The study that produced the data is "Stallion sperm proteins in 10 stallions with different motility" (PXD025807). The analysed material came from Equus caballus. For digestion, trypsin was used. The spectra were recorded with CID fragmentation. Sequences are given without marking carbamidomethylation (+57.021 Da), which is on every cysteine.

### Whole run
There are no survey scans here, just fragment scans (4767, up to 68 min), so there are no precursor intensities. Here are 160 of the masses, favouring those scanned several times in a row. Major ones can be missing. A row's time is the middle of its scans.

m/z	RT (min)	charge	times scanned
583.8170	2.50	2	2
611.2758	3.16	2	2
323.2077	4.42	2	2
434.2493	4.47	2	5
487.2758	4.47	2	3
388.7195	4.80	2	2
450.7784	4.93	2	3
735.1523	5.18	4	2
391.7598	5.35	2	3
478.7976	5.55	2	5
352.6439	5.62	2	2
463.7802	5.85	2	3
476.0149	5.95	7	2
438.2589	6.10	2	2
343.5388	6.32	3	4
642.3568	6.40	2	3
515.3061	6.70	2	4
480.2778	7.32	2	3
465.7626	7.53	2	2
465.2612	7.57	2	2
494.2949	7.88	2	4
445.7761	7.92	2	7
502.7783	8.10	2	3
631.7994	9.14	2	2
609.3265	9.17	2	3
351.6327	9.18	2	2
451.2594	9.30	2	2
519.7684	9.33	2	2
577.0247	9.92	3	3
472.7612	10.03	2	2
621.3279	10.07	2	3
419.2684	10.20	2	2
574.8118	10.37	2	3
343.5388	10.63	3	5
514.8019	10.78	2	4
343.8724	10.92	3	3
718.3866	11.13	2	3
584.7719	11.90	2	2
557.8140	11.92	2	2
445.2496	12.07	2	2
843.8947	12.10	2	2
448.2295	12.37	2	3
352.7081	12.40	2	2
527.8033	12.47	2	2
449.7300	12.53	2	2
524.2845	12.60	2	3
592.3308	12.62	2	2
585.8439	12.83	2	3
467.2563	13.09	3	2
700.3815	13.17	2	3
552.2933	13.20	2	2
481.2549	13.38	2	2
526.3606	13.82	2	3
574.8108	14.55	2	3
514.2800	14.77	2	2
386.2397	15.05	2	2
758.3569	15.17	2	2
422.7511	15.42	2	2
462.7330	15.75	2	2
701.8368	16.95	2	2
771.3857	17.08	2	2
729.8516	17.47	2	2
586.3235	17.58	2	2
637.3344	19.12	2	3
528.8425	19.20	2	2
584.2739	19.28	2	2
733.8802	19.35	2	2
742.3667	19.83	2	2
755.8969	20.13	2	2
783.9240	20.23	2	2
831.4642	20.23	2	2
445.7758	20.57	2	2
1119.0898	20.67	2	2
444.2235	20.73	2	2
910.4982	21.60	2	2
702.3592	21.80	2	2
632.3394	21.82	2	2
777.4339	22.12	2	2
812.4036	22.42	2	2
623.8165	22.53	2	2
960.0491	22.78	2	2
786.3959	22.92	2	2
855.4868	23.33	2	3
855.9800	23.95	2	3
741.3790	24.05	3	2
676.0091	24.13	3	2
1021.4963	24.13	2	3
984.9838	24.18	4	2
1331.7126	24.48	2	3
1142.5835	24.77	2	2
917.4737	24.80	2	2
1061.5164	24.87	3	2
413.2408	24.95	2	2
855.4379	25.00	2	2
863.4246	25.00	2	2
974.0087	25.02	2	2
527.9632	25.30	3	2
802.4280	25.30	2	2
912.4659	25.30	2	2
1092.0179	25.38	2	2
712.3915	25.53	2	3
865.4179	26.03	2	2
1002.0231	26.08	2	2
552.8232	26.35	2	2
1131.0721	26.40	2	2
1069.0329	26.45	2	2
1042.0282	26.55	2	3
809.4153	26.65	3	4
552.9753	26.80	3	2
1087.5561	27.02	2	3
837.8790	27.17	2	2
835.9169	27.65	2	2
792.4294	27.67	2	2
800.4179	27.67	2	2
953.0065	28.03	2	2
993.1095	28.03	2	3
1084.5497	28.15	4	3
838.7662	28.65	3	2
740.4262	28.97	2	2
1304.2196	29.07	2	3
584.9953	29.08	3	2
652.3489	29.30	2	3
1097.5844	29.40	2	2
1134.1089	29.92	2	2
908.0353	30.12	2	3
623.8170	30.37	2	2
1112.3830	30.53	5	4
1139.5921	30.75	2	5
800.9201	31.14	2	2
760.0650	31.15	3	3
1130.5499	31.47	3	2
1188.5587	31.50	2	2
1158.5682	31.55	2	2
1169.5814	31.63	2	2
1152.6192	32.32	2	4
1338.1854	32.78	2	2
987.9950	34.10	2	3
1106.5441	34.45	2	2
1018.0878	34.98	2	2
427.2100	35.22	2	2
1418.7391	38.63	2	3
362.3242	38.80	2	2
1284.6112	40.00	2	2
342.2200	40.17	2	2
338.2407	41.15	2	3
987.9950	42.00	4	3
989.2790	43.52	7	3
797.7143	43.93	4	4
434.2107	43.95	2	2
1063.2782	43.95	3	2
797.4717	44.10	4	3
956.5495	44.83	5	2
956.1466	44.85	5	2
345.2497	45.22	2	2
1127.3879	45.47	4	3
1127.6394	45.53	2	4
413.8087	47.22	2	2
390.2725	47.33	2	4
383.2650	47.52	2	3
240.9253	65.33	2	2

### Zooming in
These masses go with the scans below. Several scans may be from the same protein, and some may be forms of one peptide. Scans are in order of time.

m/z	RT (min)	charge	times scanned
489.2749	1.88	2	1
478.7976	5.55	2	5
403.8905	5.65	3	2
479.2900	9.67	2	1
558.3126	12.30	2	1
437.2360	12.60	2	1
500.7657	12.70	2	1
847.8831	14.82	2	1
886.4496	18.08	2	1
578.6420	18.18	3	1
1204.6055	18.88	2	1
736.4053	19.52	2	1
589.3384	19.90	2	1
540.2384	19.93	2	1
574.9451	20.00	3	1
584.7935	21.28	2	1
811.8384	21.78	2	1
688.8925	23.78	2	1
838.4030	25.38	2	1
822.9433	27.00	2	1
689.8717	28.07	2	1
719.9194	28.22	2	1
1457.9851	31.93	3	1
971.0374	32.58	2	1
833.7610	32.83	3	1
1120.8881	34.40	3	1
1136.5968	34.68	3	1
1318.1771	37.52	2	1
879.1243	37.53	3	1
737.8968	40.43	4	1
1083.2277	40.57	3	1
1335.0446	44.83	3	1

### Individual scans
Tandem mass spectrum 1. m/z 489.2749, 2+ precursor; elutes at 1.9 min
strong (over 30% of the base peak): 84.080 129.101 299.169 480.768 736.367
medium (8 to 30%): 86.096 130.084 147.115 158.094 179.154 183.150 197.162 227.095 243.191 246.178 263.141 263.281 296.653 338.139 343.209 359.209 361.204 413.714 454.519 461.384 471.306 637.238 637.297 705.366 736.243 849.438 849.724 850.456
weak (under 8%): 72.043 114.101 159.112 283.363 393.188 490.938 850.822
Best hit: unidentified

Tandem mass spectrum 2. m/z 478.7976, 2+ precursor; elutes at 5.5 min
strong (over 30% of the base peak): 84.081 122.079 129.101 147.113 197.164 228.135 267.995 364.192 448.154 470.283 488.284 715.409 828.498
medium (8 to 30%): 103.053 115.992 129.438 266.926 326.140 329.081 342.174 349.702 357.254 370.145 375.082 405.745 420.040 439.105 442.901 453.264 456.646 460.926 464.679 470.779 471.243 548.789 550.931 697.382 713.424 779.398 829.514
Best hit: KLLNNNIK [95%]
Protein: Sperm equatorial segment protein 1 (SPESP1, A0A3Q2HFA8)
Labelled peaks: 84.081 -> imm K-NH3 | 129.101 -> y1-H2O | 147.113 -> y1 | 405.745 -> b7^2 | 470.283 -> p-NH3^2 | 488.284 -> y4 | 715.409 -> y6 | 828.498 -> y7

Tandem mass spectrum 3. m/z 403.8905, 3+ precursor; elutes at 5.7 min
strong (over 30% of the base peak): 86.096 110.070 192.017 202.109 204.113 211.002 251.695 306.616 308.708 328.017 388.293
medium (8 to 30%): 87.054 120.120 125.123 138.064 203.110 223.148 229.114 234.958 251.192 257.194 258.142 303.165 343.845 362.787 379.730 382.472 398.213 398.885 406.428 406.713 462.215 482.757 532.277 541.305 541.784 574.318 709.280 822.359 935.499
Best hit: HLNNDDILKK [85%]
Protein: Sperm equatorial segment protein 1 (SPESP1, A0A3Q2HFA8)
Labelled peaks: 86.096 -> imm L/I | 87.054 -> imm N | 110.070 -> imm H | 251.192 -> y4^2 | 308.708 -> y5^2 | 388.293 -> y3 | 398.213 -> p-NH3^3 | 462.215 -> b4-NH3 | 532.277 -> b9^2 | 709.280 -> b6 | 822.359 -> b7

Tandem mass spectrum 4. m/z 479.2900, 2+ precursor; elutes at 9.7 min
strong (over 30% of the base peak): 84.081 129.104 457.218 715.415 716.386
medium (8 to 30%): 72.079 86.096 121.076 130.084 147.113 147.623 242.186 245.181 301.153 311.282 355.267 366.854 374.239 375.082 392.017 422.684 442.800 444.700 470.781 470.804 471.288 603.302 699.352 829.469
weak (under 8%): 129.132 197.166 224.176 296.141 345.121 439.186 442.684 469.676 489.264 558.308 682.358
Compared with scan 2, this peptide measures about 0.98 Da heavier. The peaks in common include scan 2's y1. Moved by the same mass: that scan's y4 to 489.264, y6 to 716.386, y7 to 829.469.
Best hit: KLLNN(deam)NIK [95%]
Protein: Sperm equatorial segment protein 1 (SPESP1, A0A3Q2HFA8)
Labelled peaks: 84.081 -> imm K-NH3 | 86.096 -> imm L/I | 130.084 -> y1-NH3 | 147.113 -> y1 | 224.176 -> b2-H2O | 242.186 -> b2 | 355.267 -> b3 | 374.239 -> y3 | 470.781 -> p-NH3^2 | 489.264 -> y4 | 603.302 -> y5 | 699.352 -> y6-NH3 | 716.386 -> y6 | 829.469 -> y7

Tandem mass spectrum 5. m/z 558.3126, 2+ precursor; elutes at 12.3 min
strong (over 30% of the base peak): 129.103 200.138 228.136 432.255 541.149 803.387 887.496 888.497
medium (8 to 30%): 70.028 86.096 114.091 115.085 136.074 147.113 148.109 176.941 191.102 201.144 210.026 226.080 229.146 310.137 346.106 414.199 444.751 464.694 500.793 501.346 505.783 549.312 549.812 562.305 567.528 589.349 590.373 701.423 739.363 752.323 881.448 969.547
Best hit: LNGQKLWEK [40%]
Protein: Protein JTB (JTB, A0A9L0RWG8), if the peptide is right
Labelled peaks: 86.096 -> imm L/I | 129.103 -> y1-H2O | 147.113 -> y1 | 200.138 -> a2 | 228.136 -> b2 | 444.751 -> y7^2 | 549.312 -> p-H2O^2 | 549.812 -> p-H2O^2 M+1 | 888.497 -> y7

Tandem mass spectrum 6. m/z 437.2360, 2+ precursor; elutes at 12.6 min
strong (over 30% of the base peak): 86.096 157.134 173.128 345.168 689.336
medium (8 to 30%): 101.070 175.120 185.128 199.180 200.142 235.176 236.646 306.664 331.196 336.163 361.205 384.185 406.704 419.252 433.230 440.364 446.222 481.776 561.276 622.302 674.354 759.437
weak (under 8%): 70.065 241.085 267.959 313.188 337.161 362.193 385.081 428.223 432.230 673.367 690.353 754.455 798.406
Best hit: AIQEAWR [55%]
Protein: IQ domain-containing protein N (A0A9L0S995), if the peptide is right
Labelled peaks: 86.096 -> imm L/I | 101.070 -> imm Q | 157.134 -> a2 | 175.120 -> y1 | 185.128 -> b2 | 313.188 -> b3 | 336.163 -> y5-H2O^2 | 345.168 -> y5^2 | 361.205 -> y2 | 428.223 -> p-H2O^2 | 432.230 -> y3 | 561.276 -> y4 | 689.336 -> y5

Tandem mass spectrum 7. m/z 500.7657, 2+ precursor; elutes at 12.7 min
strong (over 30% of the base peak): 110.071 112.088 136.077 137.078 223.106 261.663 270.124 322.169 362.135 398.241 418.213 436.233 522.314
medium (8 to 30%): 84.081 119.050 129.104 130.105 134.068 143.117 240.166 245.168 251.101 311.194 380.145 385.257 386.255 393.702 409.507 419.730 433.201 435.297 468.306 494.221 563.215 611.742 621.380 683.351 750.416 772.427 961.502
Best hit: YSEVHLPR [95%]
Protein: Sperm microtubule inner protein 10 (SPMIP10, A0A9L0TFL8)
Labelled peaks: 110.071 -> imm H | 112.088 -> imm R-NH3 | 136.077 -> imm Y | 223.106 -> a2 | 251.101 -> b2 | 261.663 -> y4^2 | 311.194 -> y5^2 | 362.135 -> b3-H2O | 380.145 -> b3 | 385.257 -> y3 | 522.314 -> y4 | 621.380 -> y5 | 750.416 -> y6

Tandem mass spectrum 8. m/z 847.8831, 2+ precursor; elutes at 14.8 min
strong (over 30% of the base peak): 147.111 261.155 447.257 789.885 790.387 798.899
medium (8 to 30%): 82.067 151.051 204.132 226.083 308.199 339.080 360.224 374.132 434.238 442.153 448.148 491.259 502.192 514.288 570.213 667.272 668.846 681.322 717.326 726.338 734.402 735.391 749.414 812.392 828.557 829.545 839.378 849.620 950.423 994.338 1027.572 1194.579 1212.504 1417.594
Best hit: ENEQS(ph)PPVSSISVGGK [95%]
Protein: Calcium-binding tyrosine phosphorylation-regulated protein (CABYR, A0A3Q2H8I8)
Labelled peaks: 147.111 -> y1 | 204.132 -> y2 | 226.083 -> b2-H2O | 261.155 -> y3 | 360.224 -> y4 | 447.257 -> y5 | 514.288 -> y11^2 | 570.213 -> b5-H3PO4 | 667.272 -> b6-H3PO4 | 717.326 -> y14-H2O^2 | 726.338 -> y14^2 | 734.402 -> y8 | 798.899 -> p-H3PO4^2 | 839.378 -> p-NH3^2 | 950.423 -> b9-H3PO4 | 1027.572 -> y11 | 1194.579 -> y12 | 1417.594 -> b13-NH3

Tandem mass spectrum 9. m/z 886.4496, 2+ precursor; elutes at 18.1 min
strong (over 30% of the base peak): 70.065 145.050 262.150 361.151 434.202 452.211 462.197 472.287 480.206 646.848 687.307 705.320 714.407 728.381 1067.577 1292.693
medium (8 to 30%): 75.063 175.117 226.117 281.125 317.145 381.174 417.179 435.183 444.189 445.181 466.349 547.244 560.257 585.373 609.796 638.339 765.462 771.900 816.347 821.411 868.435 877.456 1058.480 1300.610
Best hit: AGTSYPQPQQELPLSR [99%]
Protein: IQ domain-containing protein N (A0A9L0S995)
Labelled peaks: 70.065 -> imm P | 175.117 -> y1 | 226.117 -> int. PQ | 262.150 -> y2 | 317.145 -> b4 | 452.211 -> a5 | 462.197 -> b5-H2O | 472.287 -> y4 | 480.206 -> b5 | 585.373 -> y5 | 638.339 -> y11-NH3^2 | 646.848 -> y11^2 | 687.307 -> b7-H2O | 705.320 -> b7 | 714.407 -> y6 | 728.381 -> y12^2 | 771.900 -> y13^2 | 877.456 -> p-H2O^2 | 1058.480 -> b10 | 1067.577 -> y9 | 1292.693 -> y11 | 1300.610 -> b12

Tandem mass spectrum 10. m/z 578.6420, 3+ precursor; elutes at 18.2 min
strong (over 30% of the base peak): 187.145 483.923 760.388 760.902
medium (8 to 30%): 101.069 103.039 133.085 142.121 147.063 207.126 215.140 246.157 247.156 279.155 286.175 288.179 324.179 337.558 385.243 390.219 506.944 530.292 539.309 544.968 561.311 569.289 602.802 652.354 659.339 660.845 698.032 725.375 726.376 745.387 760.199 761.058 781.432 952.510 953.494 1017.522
Best hit: TLAMQASHLVLHADAR [90%]
Protein: Stabilizer of axonemal microtubules 5 (SAXO5, F6YUL7)
Labelled peaks: 187.145 -> a2 | 215.140 -> b2 | 246.157 -> y2 | 286.175 -> b3 | 569.289 -> y5 | 760.388 -> y14^2 | 781.432 -> y7 | 953.494 -> b9

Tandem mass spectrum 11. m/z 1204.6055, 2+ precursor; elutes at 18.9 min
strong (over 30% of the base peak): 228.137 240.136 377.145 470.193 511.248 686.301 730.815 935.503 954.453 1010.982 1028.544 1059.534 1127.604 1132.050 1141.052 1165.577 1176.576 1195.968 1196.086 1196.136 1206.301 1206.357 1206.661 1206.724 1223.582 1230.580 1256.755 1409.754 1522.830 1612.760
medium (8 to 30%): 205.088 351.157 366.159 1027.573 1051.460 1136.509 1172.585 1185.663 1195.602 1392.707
Best hit: LCQHFEALHSGTPVTNNLLEK [90%]
Protein: Sperm acrosome associated 9 (SPACA9, A0A5F5Q2M0)
Labelled peaks: 686.301 -> b5 | 935.503 -> y17^2 | 1027.573 -> y9 | 1059.534 -> y19-NH3^2 | 1136.509 -> b9 | 1185.663 -> y11 | 1195.602 -> p-H2O^2 | 1196.086 -> p-NH3^2 | 1223.582 -> b10 | 1392.707 -> y13-NH3 | 1409.754 -> y13 | 1522.830 -> y14

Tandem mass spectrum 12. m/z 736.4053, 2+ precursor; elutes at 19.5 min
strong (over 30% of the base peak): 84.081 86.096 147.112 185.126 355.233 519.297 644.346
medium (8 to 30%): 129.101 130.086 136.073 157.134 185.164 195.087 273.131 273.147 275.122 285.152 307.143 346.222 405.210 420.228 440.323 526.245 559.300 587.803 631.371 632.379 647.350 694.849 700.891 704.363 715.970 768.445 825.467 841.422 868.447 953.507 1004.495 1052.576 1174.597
Best hit: ALIGLYHGQVLCK [99%]
Protein: Trifunctional enzyme subunit alpha, mitochondrial (HADHA, F6TVY8)
Labelled peaks: 84.081 -> imm K-NH3 | 86.096 -> imm L/I | 129.101 -> y1-H2O | 130.086 -> y1-NH3 | 136.073 -> imm Y | 147.112 -> y1 | 157.134 -> a2 | 185.126 -> b2 | 195.087 -> int. HG | 285.152 -> int. GQV | 307.143 -> y2 | 355.233 -> b4 | 420.228 -> y3 | 519.297 -> y4 | 559.300 -> y9^2 | 587.803 -> y10^2 | 631.371 -> b6 | 644.346 -> y11^2 | 647.350 -> y5 | 700.891 -> y12^2 | 704.363 -> y6 | 768.445 -> b7 | 825.467 -> b8 | 841.422 -> y7 | 953.507 -> b9 | 1004.495 -> y8 | 1052.576 -> b10 | 1174.597 -> y10

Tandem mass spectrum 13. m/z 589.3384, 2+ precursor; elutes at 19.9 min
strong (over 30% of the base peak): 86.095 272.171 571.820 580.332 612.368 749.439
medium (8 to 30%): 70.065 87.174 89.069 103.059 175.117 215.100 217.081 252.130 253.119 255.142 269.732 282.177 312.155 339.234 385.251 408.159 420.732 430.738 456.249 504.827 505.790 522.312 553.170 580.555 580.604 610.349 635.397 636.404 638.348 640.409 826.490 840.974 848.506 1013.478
Best hit: ESLVNLHLPR [99%]
Protein: Serpin domain-containing protein (LOC100057342, A0A9L0RBA5)
Labelled peaks: 70.065 -> imm P | 86.095 -> imm L/I | 175.117 -> y1 | 217.081 -> b2 | 255.142 -> y2-NH3 | 272.171 -> y2 | 312.155 -> b3-H2O | 385.251 -> y3 | 522.312 -> y4 | 580.332 -> p-H2O^2 | 635.397 -> y5 | 638.348 -> b6-H2O | 749.439 -> y6 | 848.506 -> y7

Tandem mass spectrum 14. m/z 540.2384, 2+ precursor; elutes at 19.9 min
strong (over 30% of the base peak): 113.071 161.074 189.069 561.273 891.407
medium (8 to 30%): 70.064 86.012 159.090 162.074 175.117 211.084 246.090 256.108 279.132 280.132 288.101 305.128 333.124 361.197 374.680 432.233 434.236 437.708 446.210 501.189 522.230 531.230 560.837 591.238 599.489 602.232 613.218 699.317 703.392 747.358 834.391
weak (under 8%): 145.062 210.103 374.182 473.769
Best hit: GMGSWEAWR [99%]
Protein: Sperm acrosome membrane-associated protein 3 (SPACA3, F7AAD0)
Labelled peaks: 145.062 -> int. GS | 159.090 -> imm W | 161.074 -> a2 | 175.117 -> y1 | 189.069 -> b2 | 246.090 -> b3 | 305.128 -> a4 | 333.124 -> b4 | 361.197 -> y2 | 374.182 -> y5^2 | 432.233 -> y3 | 446.210 -> y7^2 | 501.189 -> b5-H2O | 531.230 -> p-H2O^2 | 561.273 -> y4 | 747.358 -> y5 | 834.391 -> y6 | 891.407 -> y7

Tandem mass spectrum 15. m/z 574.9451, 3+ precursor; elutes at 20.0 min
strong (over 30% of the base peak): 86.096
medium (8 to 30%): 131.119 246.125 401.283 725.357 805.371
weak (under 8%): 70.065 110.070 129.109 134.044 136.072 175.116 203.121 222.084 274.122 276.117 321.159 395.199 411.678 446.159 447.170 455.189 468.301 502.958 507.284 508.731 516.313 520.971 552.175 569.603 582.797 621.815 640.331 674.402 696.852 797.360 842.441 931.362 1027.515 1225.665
Best hit: ICGDIHGQYYDLLR [99%]
Protein: Serine/threonine-protein phosphatase (PPP1CC, A0A9L0SLC8)
Labelled peaks: 86.096 -> imm L/I | 110.070 -> imm H | 175.116 -> y1 | 246.125 -> a2 | 274.122 -> b2 | 401.283 -> y3 | 455.189 -> int. QYY | 516.313 -> y4 | 582.797 -> y9^2 | 696.852 -> y11^2 | 725.357 -> y12^2 | 805.371 -> y13^2 | 842.441 -> y6 | 1027.515 -> y8

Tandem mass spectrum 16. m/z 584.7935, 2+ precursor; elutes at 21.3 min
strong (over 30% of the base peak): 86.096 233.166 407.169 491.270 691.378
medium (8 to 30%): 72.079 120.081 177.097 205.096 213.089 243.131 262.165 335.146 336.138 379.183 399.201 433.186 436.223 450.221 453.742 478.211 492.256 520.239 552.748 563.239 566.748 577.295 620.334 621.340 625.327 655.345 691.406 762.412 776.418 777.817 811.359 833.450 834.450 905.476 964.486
Best hit: FGMAAALAGTMK [99%]
Protein: Very long-chain specific acyl-CoA dehydrogenase, mitochondrial (ACADVL, A0A3Q2H2J1)
Labelled peaks: 86.096 -> imm L/I | 120.081 -> imm F | 205.096 -> b2 | 336.138 -> b3 | 407.169 -> b4 | 436.223 -> y4 | 478.211 -> b5 | 620.334 -> y6 | 691.378 -> y7 | 762.412 -> y8 | 833.450 -> y9 | 834.450 -> y9 M+1 | 964.486 -> y10

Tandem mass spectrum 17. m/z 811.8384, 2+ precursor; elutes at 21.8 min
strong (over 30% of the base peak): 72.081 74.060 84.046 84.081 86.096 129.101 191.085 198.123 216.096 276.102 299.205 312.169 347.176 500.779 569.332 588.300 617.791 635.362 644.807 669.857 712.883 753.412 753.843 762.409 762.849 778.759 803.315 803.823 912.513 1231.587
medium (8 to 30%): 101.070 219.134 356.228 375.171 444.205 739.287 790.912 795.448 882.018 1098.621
Best hit: SMGVFNTS(ph)MGDLQR [25%] / SMGVFNT(ph)SMGDLQR [10%]
Protein: Golgi associated RAB2B interactor family member 3 (GARIN3, A0A9L0SY79), if the peptide is right
Labelled peaks (top candidate): 72.081 -> imm V | 74.060 -> imm T | 86.096 -> imm L/I | 101.070 -> imm Q | 191.085 -> a2 | 276.102 -> b3 | 347.176 -> a4 | 375.171 -> b4 | 588.300 -> y5 | 762.849 -> p-H3PO4^2 | 803.315 -> p-NH3^2 | 803.823 -> p-NH3^2 M+1

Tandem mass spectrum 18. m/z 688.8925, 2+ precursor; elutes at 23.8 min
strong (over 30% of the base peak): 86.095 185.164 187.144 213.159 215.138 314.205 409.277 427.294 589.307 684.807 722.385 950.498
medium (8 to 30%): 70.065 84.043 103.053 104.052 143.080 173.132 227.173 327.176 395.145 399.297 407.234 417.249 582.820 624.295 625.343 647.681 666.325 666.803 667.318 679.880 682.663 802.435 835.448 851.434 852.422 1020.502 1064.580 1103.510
Best hit: LVTIVEPAFPYK [99%]
Protein: Golgi associated RAB2 interactor family member 5B (GARIN5B, F7BGV3)
Labelled peaks: 70.065 -> imm P | 86.095 -> imm L/I | 185.164 -> a2 | 187.144 -> int. TI-CO | 213.159 -> b2 | 215.138 -> int. TI | 314.205 -> b3 | 399.297 -> a4 | 407.234 -> y3 | 409.277 -> b4-H2O | 427.294 -> b4 | 582.820 -> y10^2 | 625.343 -> y5 | 679.880 -> p-H2O^2 | 722.385 -> y6 | 851.434 -> y7 | 950.498 -> y8

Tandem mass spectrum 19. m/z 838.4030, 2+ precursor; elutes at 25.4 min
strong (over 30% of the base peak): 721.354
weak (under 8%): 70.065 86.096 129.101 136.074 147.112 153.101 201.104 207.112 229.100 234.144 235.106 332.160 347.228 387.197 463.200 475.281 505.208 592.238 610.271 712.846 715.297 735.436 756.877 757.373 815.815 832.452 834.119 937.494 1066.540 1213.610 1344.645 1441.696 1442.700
Best hit: YAPMFESDFIQISK [99%]
Protein: Golgi associated RAB2B interactor family member 3 (GARIN3, A0A9L0SY79)
Labelled peaks: 70.065 -> imm P | 86.096 -> imm L/I | 129.101 -> y1-H2O | 136.074 -> imm Y | 147.112 -> y1 | 201.104 -> int. PM-CO | 207.112 -> a2 | 229.100 -> int. PM | 234.144 -> y2 | 235.106 -> b2 | 332.160 -> b3 | 347.228 -> y3 | 463.200 -> b4 | 475.281 -> y4 | 505.208 -> int. PMFE | 592.238 -> int. PMFES | 610.271 -> b5 | 712.846 -> y12-NH3^2 | 721.354 -> y12^2 | 735.436 -> y6 | 756.877 -> y13^2 | 832.452 -> y7-H2O | 937.494 -> y8 | 1066.540 -> y9 | 1213.610 -> y10 | 1344.645 -> y11 | 1441.696 -> y12 | 1442.700 -> y12 M+1

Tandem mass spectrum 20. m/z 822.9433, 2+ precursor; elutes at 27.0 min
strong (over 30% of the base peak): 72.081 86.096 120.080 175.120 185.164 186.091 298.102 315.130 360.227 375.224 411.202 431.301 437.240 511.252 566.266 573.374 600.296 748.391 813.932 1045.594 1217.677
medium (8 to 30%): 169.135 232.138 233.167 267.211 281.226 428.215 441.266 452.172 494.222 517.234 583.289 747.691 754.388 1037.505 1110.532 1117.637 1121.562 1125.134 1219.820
Best hit: QGEITAPEFLALVEK [90%]
Protein: EF-hand calcium-binding domain-containing protein 6 (EFCAB6, A0A9L0TRB5)
Labelled peaks: 72.081 -> imm V | 86.096 -> imm L/I | 120.080 -> imm F | 298.102 -> b3-NH3 | 315.130 -> b3 | 375.224 -> y3 | 428.215 -> b4 | 511.252 -> b5-H2O | 600.296 -> b6 | 1045.594 -> y9 | 1217.677 -> y11

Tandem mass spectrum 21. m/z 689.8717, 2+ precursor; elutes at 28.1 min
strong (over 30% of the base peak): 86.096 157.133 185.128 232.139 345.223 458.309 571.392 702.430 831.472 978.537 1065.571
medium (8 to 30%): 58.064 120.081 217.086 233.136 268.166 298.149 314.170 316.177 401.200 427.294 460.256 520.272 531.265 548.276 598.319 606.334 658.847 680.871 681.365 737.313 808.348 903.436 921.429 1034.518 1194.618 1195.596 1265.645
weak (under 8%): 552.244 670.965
Best hit: LAESFEMLILGR [99%]
Protein: Solute carrier family 2, facilitated glucose transporter member 3 (SLC2A3, A0A9L0RYT5)
Labelled peaks: 86.096 -> imm L/I | 120.081 -> imm F | 157.133 -> a2 | 185.128 -> b2 | 232.139 -> y2 | 314.170 -> b3 | 345.223 -> y3 | 401.200 -> b4 | 458.309 -> y4 | 520.272 -> a5 | 548.276 -> b5 | 571.392 -> y5 | 680.871 -> p-H2O^2 | 681.365 -> p-NH3^2 | 702.430 -> y6 | 808.348 -> b7 | 831.472 -> y7 | 903.436 -> b8-H2O | 921.429 -> b8 | 978.537 -> y8 | 1034.518 -> b9 | 1065.571 -> y9 | 1194.618 -> y10 | 1265.645 -> y11

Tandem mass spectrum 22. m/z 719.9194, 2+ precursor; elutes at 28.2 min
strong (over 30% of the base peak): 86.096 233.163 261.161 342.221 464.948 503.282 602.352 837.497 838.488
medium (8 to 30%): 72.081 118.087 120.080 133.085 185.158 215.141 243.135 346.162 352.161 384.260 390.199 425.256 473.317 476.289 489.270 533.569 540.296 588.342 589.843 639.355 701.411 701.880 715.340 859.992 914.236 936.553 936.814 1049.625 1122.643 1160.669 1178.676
Best hit: FLELVVVVDHLR [99%]
Protein: ADAM metallopeptidase domain 20 (ADAM20, A0A5F5Q3N8)
Labelled peaks: 72.081 -> imm V | 86.096 -> imm L/I | 120.080 -> imm F | 233.163 -> a2 | 261.161 -> b2 | 352.161 -> int. VDH | 390.199 -> b3 | 425.256 -> y3 | 503.282 -> b4 | 540.296 -> y4 | 589.843 -> y10^2 | 602.352 -> b5 | 639.355 -> y5 | 701.411 -> b6 | 837.497 -> y7 | 936.553 -> y8 | 1049.625 -> y9 | 1160.669 -> y10-H2O | 1178.676 -> y10

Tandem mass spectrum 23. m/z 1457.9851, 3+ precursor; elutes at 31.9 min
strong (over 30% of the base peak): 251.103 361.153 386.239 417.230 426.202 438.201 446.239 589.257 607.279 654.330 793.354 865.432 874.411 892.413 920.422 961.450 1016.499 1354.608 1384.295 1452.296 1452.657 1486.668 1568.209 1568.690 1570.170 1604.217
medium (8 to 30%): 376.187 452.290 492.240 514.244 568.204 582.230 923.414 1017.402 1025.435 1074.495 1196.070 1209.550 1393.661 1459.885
Best hit: GYSLADWVCLAYYTSGFN(deam)TAAVDHEADGSTNNGIFQVNSR [25%] / GYSLADWVCLAYYTSGFNTAAVDHEADGSTNNGIFQVNSR isolated at M+1 [20%]
Protein: Sperm acrosome membrane-associated protein 3 (SPACA3, F7AAD0), if the peptide is right
Labelled peaks (top candidate): 376.187 -> y3 | 446.239 -> int. GIFQ | 492.240 -> b5 | 589.257 -> b6-H2O | 607.279 -> b6 | 793.354 -> b7 | 874.411 -> b8-H2O | 892.413 -> b8 | 923.414 -> y17^2 | 1209.550 -> y23^2 | 1393.661 -> y13 | 1452.296 -> p-NH3^3 | 1568.690 -> y29^2 | 1604.217 -> y30^2

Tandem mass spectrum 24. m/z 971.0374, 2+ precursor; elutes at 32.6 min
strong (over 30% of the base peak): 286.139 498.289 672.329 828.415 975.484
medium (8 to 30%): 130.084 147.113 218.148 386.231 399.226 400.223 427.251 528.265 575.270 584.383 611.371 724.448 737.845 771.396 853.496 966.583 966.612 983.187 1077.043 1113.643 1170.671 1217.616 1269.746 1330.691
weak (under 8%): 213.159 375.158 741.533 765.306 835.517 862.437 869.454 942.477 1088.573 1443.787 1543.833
Best hit: ADVIVIIELFGVPNDQAK [99%]
Protein: Phosphoinositide phospholipase C (PLCZ1, A0A0B4KE72)
Labelled peaks: 130.084 -> y1-NH3 | 147.113 -> y1 | 213.159 -> int. VI | 218.148 -> y2 | 286.139 -> b3 | 399.226 -> b4 | 427.251 -> int. DVIV | 498.289 -> b5 | 575.270 -> y5 | 611.371 -> b6 | 672.329 -> y6 | 724.448 -> b7 | 771.396 -> y7 | 828.415 -> y8 | 853.496 -> b8 | 966.583 -> b9 | 975.484 -> y9 | 1088.573 -> y10 | 1113.643 -> b10 | 1170.671 -> b11 | 1217.616 -> y11 | 1269.746 -> b12 | 1330.691 -> y12 | 1443.787 -> y13

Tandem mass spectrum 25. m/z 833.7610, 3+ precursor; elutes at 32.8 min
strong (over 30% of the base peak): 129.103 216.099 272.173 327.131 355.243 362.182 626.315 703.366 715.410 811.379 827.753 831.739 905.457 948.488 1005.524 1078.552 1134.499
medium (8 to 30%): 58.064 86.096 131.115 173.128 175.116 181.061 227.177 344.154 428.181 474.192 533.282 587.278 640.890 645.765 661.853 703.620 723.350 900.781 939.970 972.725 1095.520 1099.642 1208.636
Best hit: QSGAFLSTSEGLILQLMGDAAHPR [90%]
Protein: Isochorismatase domain containing 2 (ISOC2, F6TAP4)
Labelled peaks: 86.096 -> imm L/I | 175.116 -> y1 | 216.099 -> b2 | 227.177 -> int. LI | 272.173 -> y2 | 327.131 -> b4-NH3 | 344.154 -> b4 | 362.182 -> y7^2 | 474.192 -> b5-NH3 | 587.278 -> b6-NH3 | 723.350 -> y7 | 827.753 -> p-H2O^3 | 939.970 -> y18-NH3^2 | 948.488 -> y18^2 | 1078.552 -> y20^2 | 1095.520 -> y10 | 1208.636 -> y11

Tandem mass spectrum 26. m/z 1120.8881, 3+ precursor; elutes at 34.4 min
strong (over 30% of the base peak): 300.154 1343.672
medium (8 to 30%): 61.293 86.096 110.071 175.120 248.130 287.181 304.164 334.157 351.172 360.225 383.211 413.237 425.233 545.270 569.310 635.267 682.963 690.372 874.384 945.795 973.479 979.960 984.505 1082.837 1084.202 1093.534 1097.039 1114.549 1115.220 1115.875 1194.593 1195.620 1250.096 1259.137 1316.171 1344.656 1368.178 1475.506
Best hit: no confident match

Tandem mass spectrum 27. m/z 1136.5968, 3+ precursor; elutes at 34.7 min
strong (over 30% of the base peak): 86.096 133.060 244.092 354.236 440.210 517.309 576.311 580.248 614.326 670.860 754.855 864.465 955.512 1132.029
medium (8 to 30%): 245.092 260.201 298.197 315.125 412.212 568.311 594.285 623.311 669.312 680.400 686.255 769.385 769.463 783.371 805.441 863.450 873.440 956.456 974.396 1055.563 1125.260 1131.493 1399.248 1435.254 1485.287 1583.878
Best hit: DQPVTAGVTYVEQIPEQIVIPFTDHIAWLK [60%]
Protein: Calcium-binding tyrosine phosphorylation-regulated protein (CABYR, A0A3Q2H8I8), if the peptide is right
Labelled peaks: 86.096 -> imm L/I | 244.092 -> b2 | 260.201 -> y2 | 440.210 -> b4 | 517.309 -> y4 | 594.285 -> b6-H2O | 614.326 -> y10^2 | 669.312 -> b7 | 670.860 -> y11^2 | 864.465 -> y7-H2O | 1055.563 -> y28^3

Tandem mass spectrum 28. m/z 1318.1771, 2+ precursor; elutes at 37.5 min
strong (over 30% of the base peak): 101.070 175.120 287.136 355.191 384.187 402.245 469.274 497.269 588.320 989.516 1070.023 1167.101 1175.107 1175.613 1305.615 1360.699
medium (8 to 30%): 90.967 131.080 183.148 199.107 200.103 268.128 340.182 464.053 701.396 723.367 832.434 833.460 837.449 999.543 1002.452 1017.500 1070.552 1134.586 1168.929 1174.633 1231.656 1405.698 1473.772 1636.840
Best hit: SAQPLPEIYYIEGTLQMIWINR [99%]
Protein: Zona pellucida binding protein (ZPBP, A0A3Q2GWC0)
Labelled peaks: 101.070 -> imm Q | 131.080 -> a2 | 175.120 -> y1 | 200.103 -> int. AQ | 287.136 -> b3 | 340.182 -> int. LPE | 384.187 -> b4 | 402.245 -> y3 | 469.274 -> a5 | 497.269 -> b5 | 588.320 -> y4 | 701.396 -> y5 | 723.367 -> b7 | 832.434 -> y6 | 1070.023 -> y17^2 | 1174.633 -> y9 | 1175.107 -> y19^2 | 1175.613 -> y19^2 M+1 | 1231.656 -> y10 | 1360.699 -> y11 | 1473.772 -> y12 | 1636.840 -> y13

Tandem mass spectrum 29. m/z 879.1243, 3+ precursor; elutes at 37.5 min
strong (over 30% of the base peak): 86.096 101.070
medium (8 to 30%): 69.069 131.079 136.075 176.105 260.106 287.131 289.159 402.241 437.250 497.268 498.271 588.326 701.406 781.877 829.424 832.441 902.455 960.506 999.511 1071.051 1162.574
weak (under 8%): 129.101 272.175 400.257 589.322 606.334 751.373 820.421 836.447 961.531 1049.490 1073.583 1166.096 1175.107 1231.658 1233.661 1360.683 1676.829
The same neutral mass as scan 28, at another charge and at about the same time. Recurring here: scan 28's b5, y3, y4, y5, y6, y10, y11 and y19^2.
Best hit: SAQPLPEIYYIEGTLQMIWINR [99%]
Protein: Zona pellucida binding protein (ZPBP, A0A3Q2GWC0)
Labelled peaks: 86.096 -> imm L/I | 101.070 -> imm Q | 131.079 -> a2 | 136.075 -> imm Y | 260.106 -> int. QM | 287.131 -> b3 | 289.159 -> y2 | 402.241 -> y3 | 497.268 -> b5 | 588.326 -> y4 | 701.406 -> y5 | 832.441 -> y6 | 836.447 -> b8 | 960.506 -> y7 | 999.511 -> b9 | 1073.583 -> y8 | 1162.574 -> b10 | 1166.096 -> y19-H2O^2 | 1175.107 -> y19^2 | 1231.658 -> y10 | 1360.683 -> y11

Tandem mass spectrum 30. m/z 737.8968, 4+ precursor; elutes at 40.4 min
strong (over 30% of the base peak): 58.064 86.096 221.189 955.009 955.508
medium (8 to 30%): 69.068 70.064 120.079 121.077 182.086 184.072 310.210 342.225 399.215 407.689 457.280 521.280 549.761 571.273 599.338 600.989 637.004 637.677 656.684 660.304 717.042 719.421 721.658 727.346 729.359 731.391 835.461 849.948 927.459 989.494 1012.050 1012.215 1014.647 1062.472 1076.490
Best hit: NHYGGVVSLIPIVLDLMKEWIAHSEK [60%]
Protein: Sperm acrosome associated 9 (SPACA9, A0A5F5Q2M0), if the peptide is right
Labelled peaks: 70.064 -> imm P | 86.096 -> imm L/I | 310.210 -> int. PIV | 407.689 -> b8^2 | 571.273 -> y5 | 637.004 -> y16^3 | 727.346 -> b7 | 849.948 -> y14^2 | 927.459 -> b9 | 955.009 -> y16^2 | 955.508 -> y16^2 M+1

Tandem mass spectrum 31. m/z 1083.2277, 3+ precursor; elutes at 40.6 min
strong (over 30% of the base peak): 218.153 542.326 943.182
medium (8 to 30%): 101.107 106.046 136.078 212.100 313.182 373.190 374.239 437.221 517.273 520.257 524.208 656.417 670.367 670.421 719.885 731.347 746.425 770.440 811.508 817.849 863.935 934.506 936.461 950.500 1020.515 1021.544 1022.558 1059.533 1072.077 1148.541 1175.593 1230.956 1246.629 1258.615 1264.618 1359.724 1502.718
Best hit: no peptide assigned

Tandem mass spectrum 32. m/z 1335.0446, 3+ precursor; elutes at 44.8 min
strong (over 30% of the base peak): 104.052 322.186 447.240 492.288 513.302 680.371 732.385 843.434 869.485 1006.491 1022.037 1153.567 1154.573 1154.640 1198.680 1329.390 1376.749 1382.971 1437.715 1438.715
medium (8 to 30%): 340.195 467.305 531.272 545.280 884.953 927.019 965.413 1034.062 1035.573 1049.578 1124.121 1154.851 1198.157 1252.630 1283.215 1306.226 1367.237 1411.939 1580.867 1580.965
Best hit: APNYRQPIIISIMLQLSQQLSGINAVFYYSTGIFR isolated at M+1 [80%]
Protein: Solute carrier family 2, facilitated glucose transporter member 3 (SLC2A3, A0A9L0RYT5), if the peptide is right
Labelled peaks: 104.052 -> imm M | 322.186 -> y2 | 492.288 -> y4 | 545.280 -> int. YRQP | 680.371 -> y6 | 843.434 -> y7 | 1006.491 -> y8 | 1034.062 -> b18^2 | 1035.573 -> b9-H2O | 1153.567 -> y9 | 1154.573 -> y9 M+1 | 1154.640 -> b20^2 | 1198.157 -> b21^2 | 1252.630 -> y10 | 1283.215 -> b23^2 | 1367.237 -> b25-NH3^2 | 1437.715 -> y12 | 1438.715 -> y12 M+1

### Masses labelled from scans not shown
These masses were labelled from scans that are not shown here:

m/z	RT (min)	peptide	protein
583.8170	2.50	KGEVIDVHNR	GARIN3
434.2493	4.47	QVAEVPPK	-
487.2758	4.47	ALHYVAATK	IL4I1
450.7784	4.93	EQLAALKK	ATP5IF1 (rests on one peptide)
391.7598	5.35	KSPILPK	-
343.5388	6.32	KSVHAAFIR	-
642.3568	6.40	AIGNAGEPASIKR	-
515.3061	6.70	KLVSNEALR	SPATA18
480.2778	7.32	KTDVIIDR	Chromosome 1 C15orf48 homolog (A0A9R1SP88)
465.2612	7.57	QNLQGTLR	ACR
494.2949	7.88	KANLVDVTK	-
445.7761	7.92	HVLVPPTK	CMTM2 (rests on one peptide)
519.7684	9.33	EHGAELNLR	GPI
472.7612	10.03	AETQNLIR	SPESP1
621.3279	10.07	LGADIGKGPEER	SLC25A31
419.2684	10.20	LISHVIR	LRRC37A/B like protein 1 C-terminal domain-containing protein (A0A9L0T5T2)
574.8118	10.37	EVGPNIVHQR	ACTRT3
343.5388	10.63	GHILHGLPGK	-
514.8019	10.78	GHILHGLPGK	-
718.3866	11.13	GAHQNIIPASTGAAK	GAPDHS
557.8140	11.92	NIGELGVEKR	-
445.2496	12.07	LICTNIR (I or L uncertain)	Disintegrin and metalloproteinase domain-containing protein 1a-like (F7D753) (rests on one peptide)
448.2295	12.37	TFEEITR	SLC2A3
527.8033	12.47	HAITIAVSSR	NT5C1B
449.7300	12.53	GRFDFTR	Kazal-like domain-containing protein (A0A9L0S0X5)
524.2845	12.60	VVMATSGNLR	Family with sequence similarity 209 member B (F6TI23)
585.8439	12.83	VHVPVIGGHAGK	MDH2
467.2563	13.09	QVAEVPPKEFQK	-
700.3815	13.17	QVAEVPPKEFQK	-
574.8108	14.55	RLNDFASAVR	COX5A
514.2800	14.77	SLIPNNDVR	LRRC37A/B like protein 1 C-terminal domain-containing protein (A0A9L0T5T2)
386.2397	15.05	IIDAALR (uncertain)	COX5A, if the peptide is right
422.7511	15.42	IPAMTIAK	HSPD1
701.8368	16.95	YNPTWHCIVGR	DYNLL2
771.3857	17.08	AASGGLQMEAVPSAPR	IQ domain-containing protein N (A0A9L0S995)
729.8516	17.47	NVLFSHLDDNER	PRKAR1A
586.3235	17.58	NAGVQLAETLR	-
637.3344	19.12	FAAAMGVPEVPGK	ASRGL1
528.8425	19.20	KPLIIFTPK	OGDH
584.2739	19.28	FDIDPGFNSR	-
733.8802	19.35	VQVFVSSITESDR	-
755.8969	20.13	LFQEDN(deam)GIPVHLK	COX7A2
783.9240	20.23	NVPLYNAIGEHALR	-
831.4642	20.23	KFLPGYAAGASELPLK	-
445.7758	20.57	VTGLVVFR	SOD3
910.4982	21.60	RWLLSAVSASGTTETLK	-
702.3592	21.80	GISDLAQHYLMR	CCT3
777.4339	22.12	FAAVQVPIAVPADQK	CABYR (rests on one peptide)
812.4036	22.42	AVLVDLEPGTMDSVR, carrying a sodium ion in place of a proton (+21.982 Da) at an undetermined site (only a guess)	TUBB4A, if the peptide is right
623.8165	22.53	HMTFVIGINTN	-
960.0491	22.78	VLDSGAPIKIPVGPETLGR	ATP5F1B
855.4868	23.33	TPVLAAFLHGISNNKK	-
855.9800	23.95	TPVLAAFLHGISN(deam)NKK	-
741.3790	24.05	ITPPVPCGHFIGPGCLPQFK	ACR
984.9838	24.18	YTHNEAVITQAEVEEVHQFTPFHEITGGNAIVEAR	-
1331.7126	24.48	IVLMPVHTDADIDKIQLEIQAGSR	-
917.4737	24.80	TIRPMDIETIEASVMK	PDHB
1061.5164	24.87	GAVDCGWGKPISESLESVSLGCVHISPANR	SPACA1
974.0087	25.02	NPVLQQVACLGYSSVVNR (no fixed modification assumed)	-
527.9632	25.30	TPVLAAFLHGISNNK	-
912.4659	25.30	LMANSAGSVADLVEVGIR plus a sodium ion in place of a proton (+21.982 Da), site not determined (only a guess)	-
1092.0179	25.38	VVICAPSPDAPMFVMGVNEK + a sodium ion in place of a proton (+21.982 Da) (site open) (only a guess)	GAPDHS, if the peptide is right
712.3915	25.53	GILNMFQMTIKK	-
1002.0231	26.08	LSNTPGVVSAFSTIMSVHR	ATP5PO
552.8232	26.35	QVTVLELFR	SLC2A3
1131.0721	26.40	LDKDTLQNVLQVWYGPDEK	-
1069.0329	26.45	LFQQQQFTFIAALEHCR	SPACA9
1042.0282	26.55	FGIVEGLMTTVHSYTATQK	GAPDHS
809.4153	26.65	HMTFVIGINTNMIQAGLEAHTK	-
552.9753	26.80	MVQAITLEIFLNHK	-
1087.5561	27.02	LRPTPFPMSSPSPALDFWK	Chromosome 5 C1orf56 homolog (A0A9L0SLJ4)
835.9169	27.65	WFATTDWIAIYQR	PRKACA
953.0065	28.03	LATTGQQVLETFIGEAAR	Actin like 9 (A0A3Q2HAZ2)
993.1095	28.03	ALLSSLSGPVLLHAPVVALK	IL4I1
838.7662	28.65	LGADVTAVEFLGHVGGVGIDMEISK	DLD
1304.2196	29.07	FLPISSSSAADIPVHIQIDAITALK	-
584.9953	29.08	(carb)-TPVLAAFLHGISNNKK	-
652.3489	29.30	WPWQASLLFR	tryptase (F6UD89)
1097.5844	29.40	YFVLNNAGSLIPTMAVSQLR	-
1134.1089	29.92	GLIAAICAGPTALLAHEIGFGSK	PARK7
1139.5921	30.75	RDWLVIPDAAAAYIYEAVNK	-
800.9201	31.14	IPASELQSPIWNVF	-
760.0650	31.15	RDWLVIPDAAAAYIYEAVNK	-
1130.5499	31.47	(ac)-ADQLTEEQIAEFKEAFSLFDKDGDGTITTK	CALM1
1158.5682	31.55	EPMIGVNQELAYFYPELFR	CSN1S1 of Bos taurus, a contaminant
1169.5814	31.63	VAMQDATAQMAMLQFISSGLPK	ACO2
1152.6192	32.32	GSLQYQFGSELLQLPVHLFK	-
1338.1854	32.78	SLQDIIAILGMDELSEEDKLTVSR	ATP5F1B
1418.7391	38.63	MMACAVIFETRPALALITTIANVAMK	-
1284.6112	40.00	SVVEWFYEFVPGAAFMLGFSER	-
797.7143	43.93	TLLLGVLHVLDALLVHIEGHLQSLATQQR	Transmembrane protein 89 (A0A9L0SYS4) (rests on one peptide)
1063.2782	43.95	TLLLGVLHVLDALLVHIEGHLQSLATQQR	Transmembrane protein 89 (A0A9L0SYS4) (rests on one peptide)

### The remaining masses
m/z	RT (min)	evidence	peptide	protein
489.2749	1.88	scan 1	unlabelled	-
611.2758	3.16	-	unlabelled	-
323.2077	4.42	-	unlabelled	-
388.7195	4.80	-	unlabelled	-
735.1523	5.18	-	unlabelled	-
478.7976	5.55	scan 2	KLLNNNIK	SPESP1
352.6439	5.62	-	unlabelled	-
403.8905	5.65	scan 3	HLNNDDILKK	SPESP1
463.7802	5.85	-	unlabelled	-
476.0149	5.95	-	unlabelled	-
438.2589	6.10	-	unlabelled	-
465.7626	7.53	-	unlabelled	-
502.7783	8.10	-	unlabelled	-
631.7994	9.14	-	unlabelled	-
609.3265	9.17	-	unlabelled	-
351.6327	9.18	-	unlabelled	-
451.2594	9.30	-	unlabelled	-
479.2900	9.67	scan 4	KLLNN(deam)NIK	SPESP1
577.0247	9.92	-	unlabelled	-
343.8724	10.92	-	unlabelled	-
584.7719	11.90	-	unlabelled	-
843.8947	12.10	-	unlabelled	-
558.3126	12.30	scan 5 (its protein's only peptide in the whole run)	LNGQKLWEK (only a guess)	JTB, if the peptide is right (rests on one peptide)
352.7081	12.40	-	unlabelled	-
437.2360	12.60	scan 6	AIQEAWR (uncertain)	IQ domain-containing protein N (A0A9L0S995), if the peptide is right
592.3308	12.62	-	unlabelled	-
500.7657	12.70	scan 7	YSEVHLPR	SPMIP10
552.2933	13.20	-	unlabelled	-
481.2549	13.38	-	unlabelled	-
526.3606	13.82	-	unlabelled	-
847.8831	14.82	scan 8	ENEQS(ph)PPVSSISVGGK	CABYR
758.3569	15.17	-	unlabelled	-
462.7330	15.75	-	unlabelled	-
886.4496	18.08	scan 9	AGTSYPQPQQELPLSR	IQ domain-containing protein N (A0A9L0S995)
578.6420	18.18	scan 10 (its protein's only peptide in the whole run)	TLAMQASHLVLHADAR	SAXO5 (rests on one peptide)
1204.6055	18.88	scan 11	LCQHFEALHSGTPVTNNLLEK	SPACA9
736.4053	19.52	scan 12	ALIGLYHGQVLCK	HADHA
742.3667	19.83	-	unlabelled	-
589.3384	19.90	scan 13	ESLVNLHLPR	Serpin domain-containing protein (A0A9L0RBA5)
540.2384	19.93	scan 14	GMGSWEAWR	SPACA3
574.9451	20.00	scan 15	ICGDIHGQYYDLLR	PPP1CC
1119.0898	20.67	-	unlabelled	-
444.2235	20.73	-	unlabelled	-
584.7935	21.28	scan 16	FGMAAALAGTMK	ACADVL
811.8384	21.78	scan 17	SMGVFNTS(ph)MGDLQR (only a guess)	GARIN3, if the peptide is right
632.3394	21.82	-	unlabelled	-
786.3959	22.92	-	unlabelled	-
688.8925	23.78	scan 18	LVTIVEPAFPYK	GARIN5B
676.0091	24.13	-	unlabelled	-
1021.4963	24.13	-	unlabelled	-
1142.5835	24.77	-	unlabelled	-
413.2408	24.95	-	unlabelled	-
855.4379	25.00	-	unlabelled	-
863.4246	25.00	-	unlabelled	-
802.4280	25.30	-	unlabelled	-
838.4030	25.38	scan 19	YAPMFESDFIQISK	GARIN3
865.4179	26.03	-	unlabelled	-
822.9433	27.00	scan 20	QGEITAPEFLALVEK	EFCAB6
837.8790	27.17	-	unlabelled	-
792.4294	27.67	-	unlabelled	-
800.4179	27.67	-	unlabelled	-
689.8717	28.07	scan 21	LAESFEMLILGR	SLC2A3
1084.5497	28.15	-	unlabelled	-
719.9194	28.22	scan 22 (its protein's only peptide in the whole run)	FLELVVVVDHLR	ADAM20 (rests on one peptide)
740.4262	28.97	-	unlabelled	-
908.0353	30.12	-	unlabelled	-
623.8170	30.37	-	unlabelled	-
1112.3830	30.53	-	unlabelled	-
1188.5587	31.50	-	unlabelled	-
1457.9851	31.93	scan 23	GYSLADWVCLAYYTSGFN(deam)TAAVDHEADGSTNNGIFQVNSR (only a guess)	SPACA3, if the peptide is right
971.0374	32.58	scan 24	ADVIVIIELFGVPNDQAK	PLCZ1
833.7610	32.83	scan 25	QSGAFLSTSEGLILQLMGDAAHPR	ISOC2
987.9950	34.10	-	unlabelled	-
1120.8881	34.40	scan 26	unlabelled	-
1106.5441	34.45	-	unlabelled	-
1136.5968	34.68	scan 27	DQPVTAGVTYVEQIPEQIVIPFTDHIAWLK (uncertain)	CABYR, if the peptide is right
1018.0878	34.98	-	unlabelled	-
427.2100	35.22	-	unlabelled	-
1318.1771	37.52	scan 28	SAQPLPEIYYIEGTLQMIWINR	ZPBP
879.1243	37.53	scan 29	SAQPLPEIYYIEGTLQMIWINR	ZPBP
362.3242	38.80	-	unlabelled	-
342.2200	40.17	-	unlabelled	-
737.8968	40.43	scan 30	NHYGGVVSLIPIVLDLMKEWIAHSEK (uncertain)	SPACA9, if the peptide is right
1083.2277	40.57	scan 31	unlabelled	-
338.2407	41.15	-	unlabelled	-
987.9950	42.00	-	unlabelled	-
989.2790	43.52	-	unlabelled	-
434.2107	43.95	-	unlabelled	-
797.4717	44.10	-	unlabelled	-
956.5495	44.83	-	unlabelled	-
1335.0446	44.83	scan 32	APNYRQPIIISIMLQLSQQLSGINAVFYYSTGIFR isolated at M+1 (uncertain)	SLC2A3, if the peptide is right
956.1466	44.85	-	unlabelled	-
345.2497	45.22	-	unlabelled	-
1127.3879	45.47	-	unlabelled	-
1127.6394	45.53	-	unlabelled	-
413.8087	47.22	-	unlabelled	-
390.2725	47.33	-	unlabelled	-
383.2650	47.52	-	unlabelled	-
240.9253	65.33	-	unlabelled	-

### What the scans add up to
- Scans 2, 3 and 4: 2 peptides of Sperm equatorial segment protein 1 (SPESP1, A0A3Q2HFA8). These scans cover residues 209-218 and 340-347 of its 355 residues.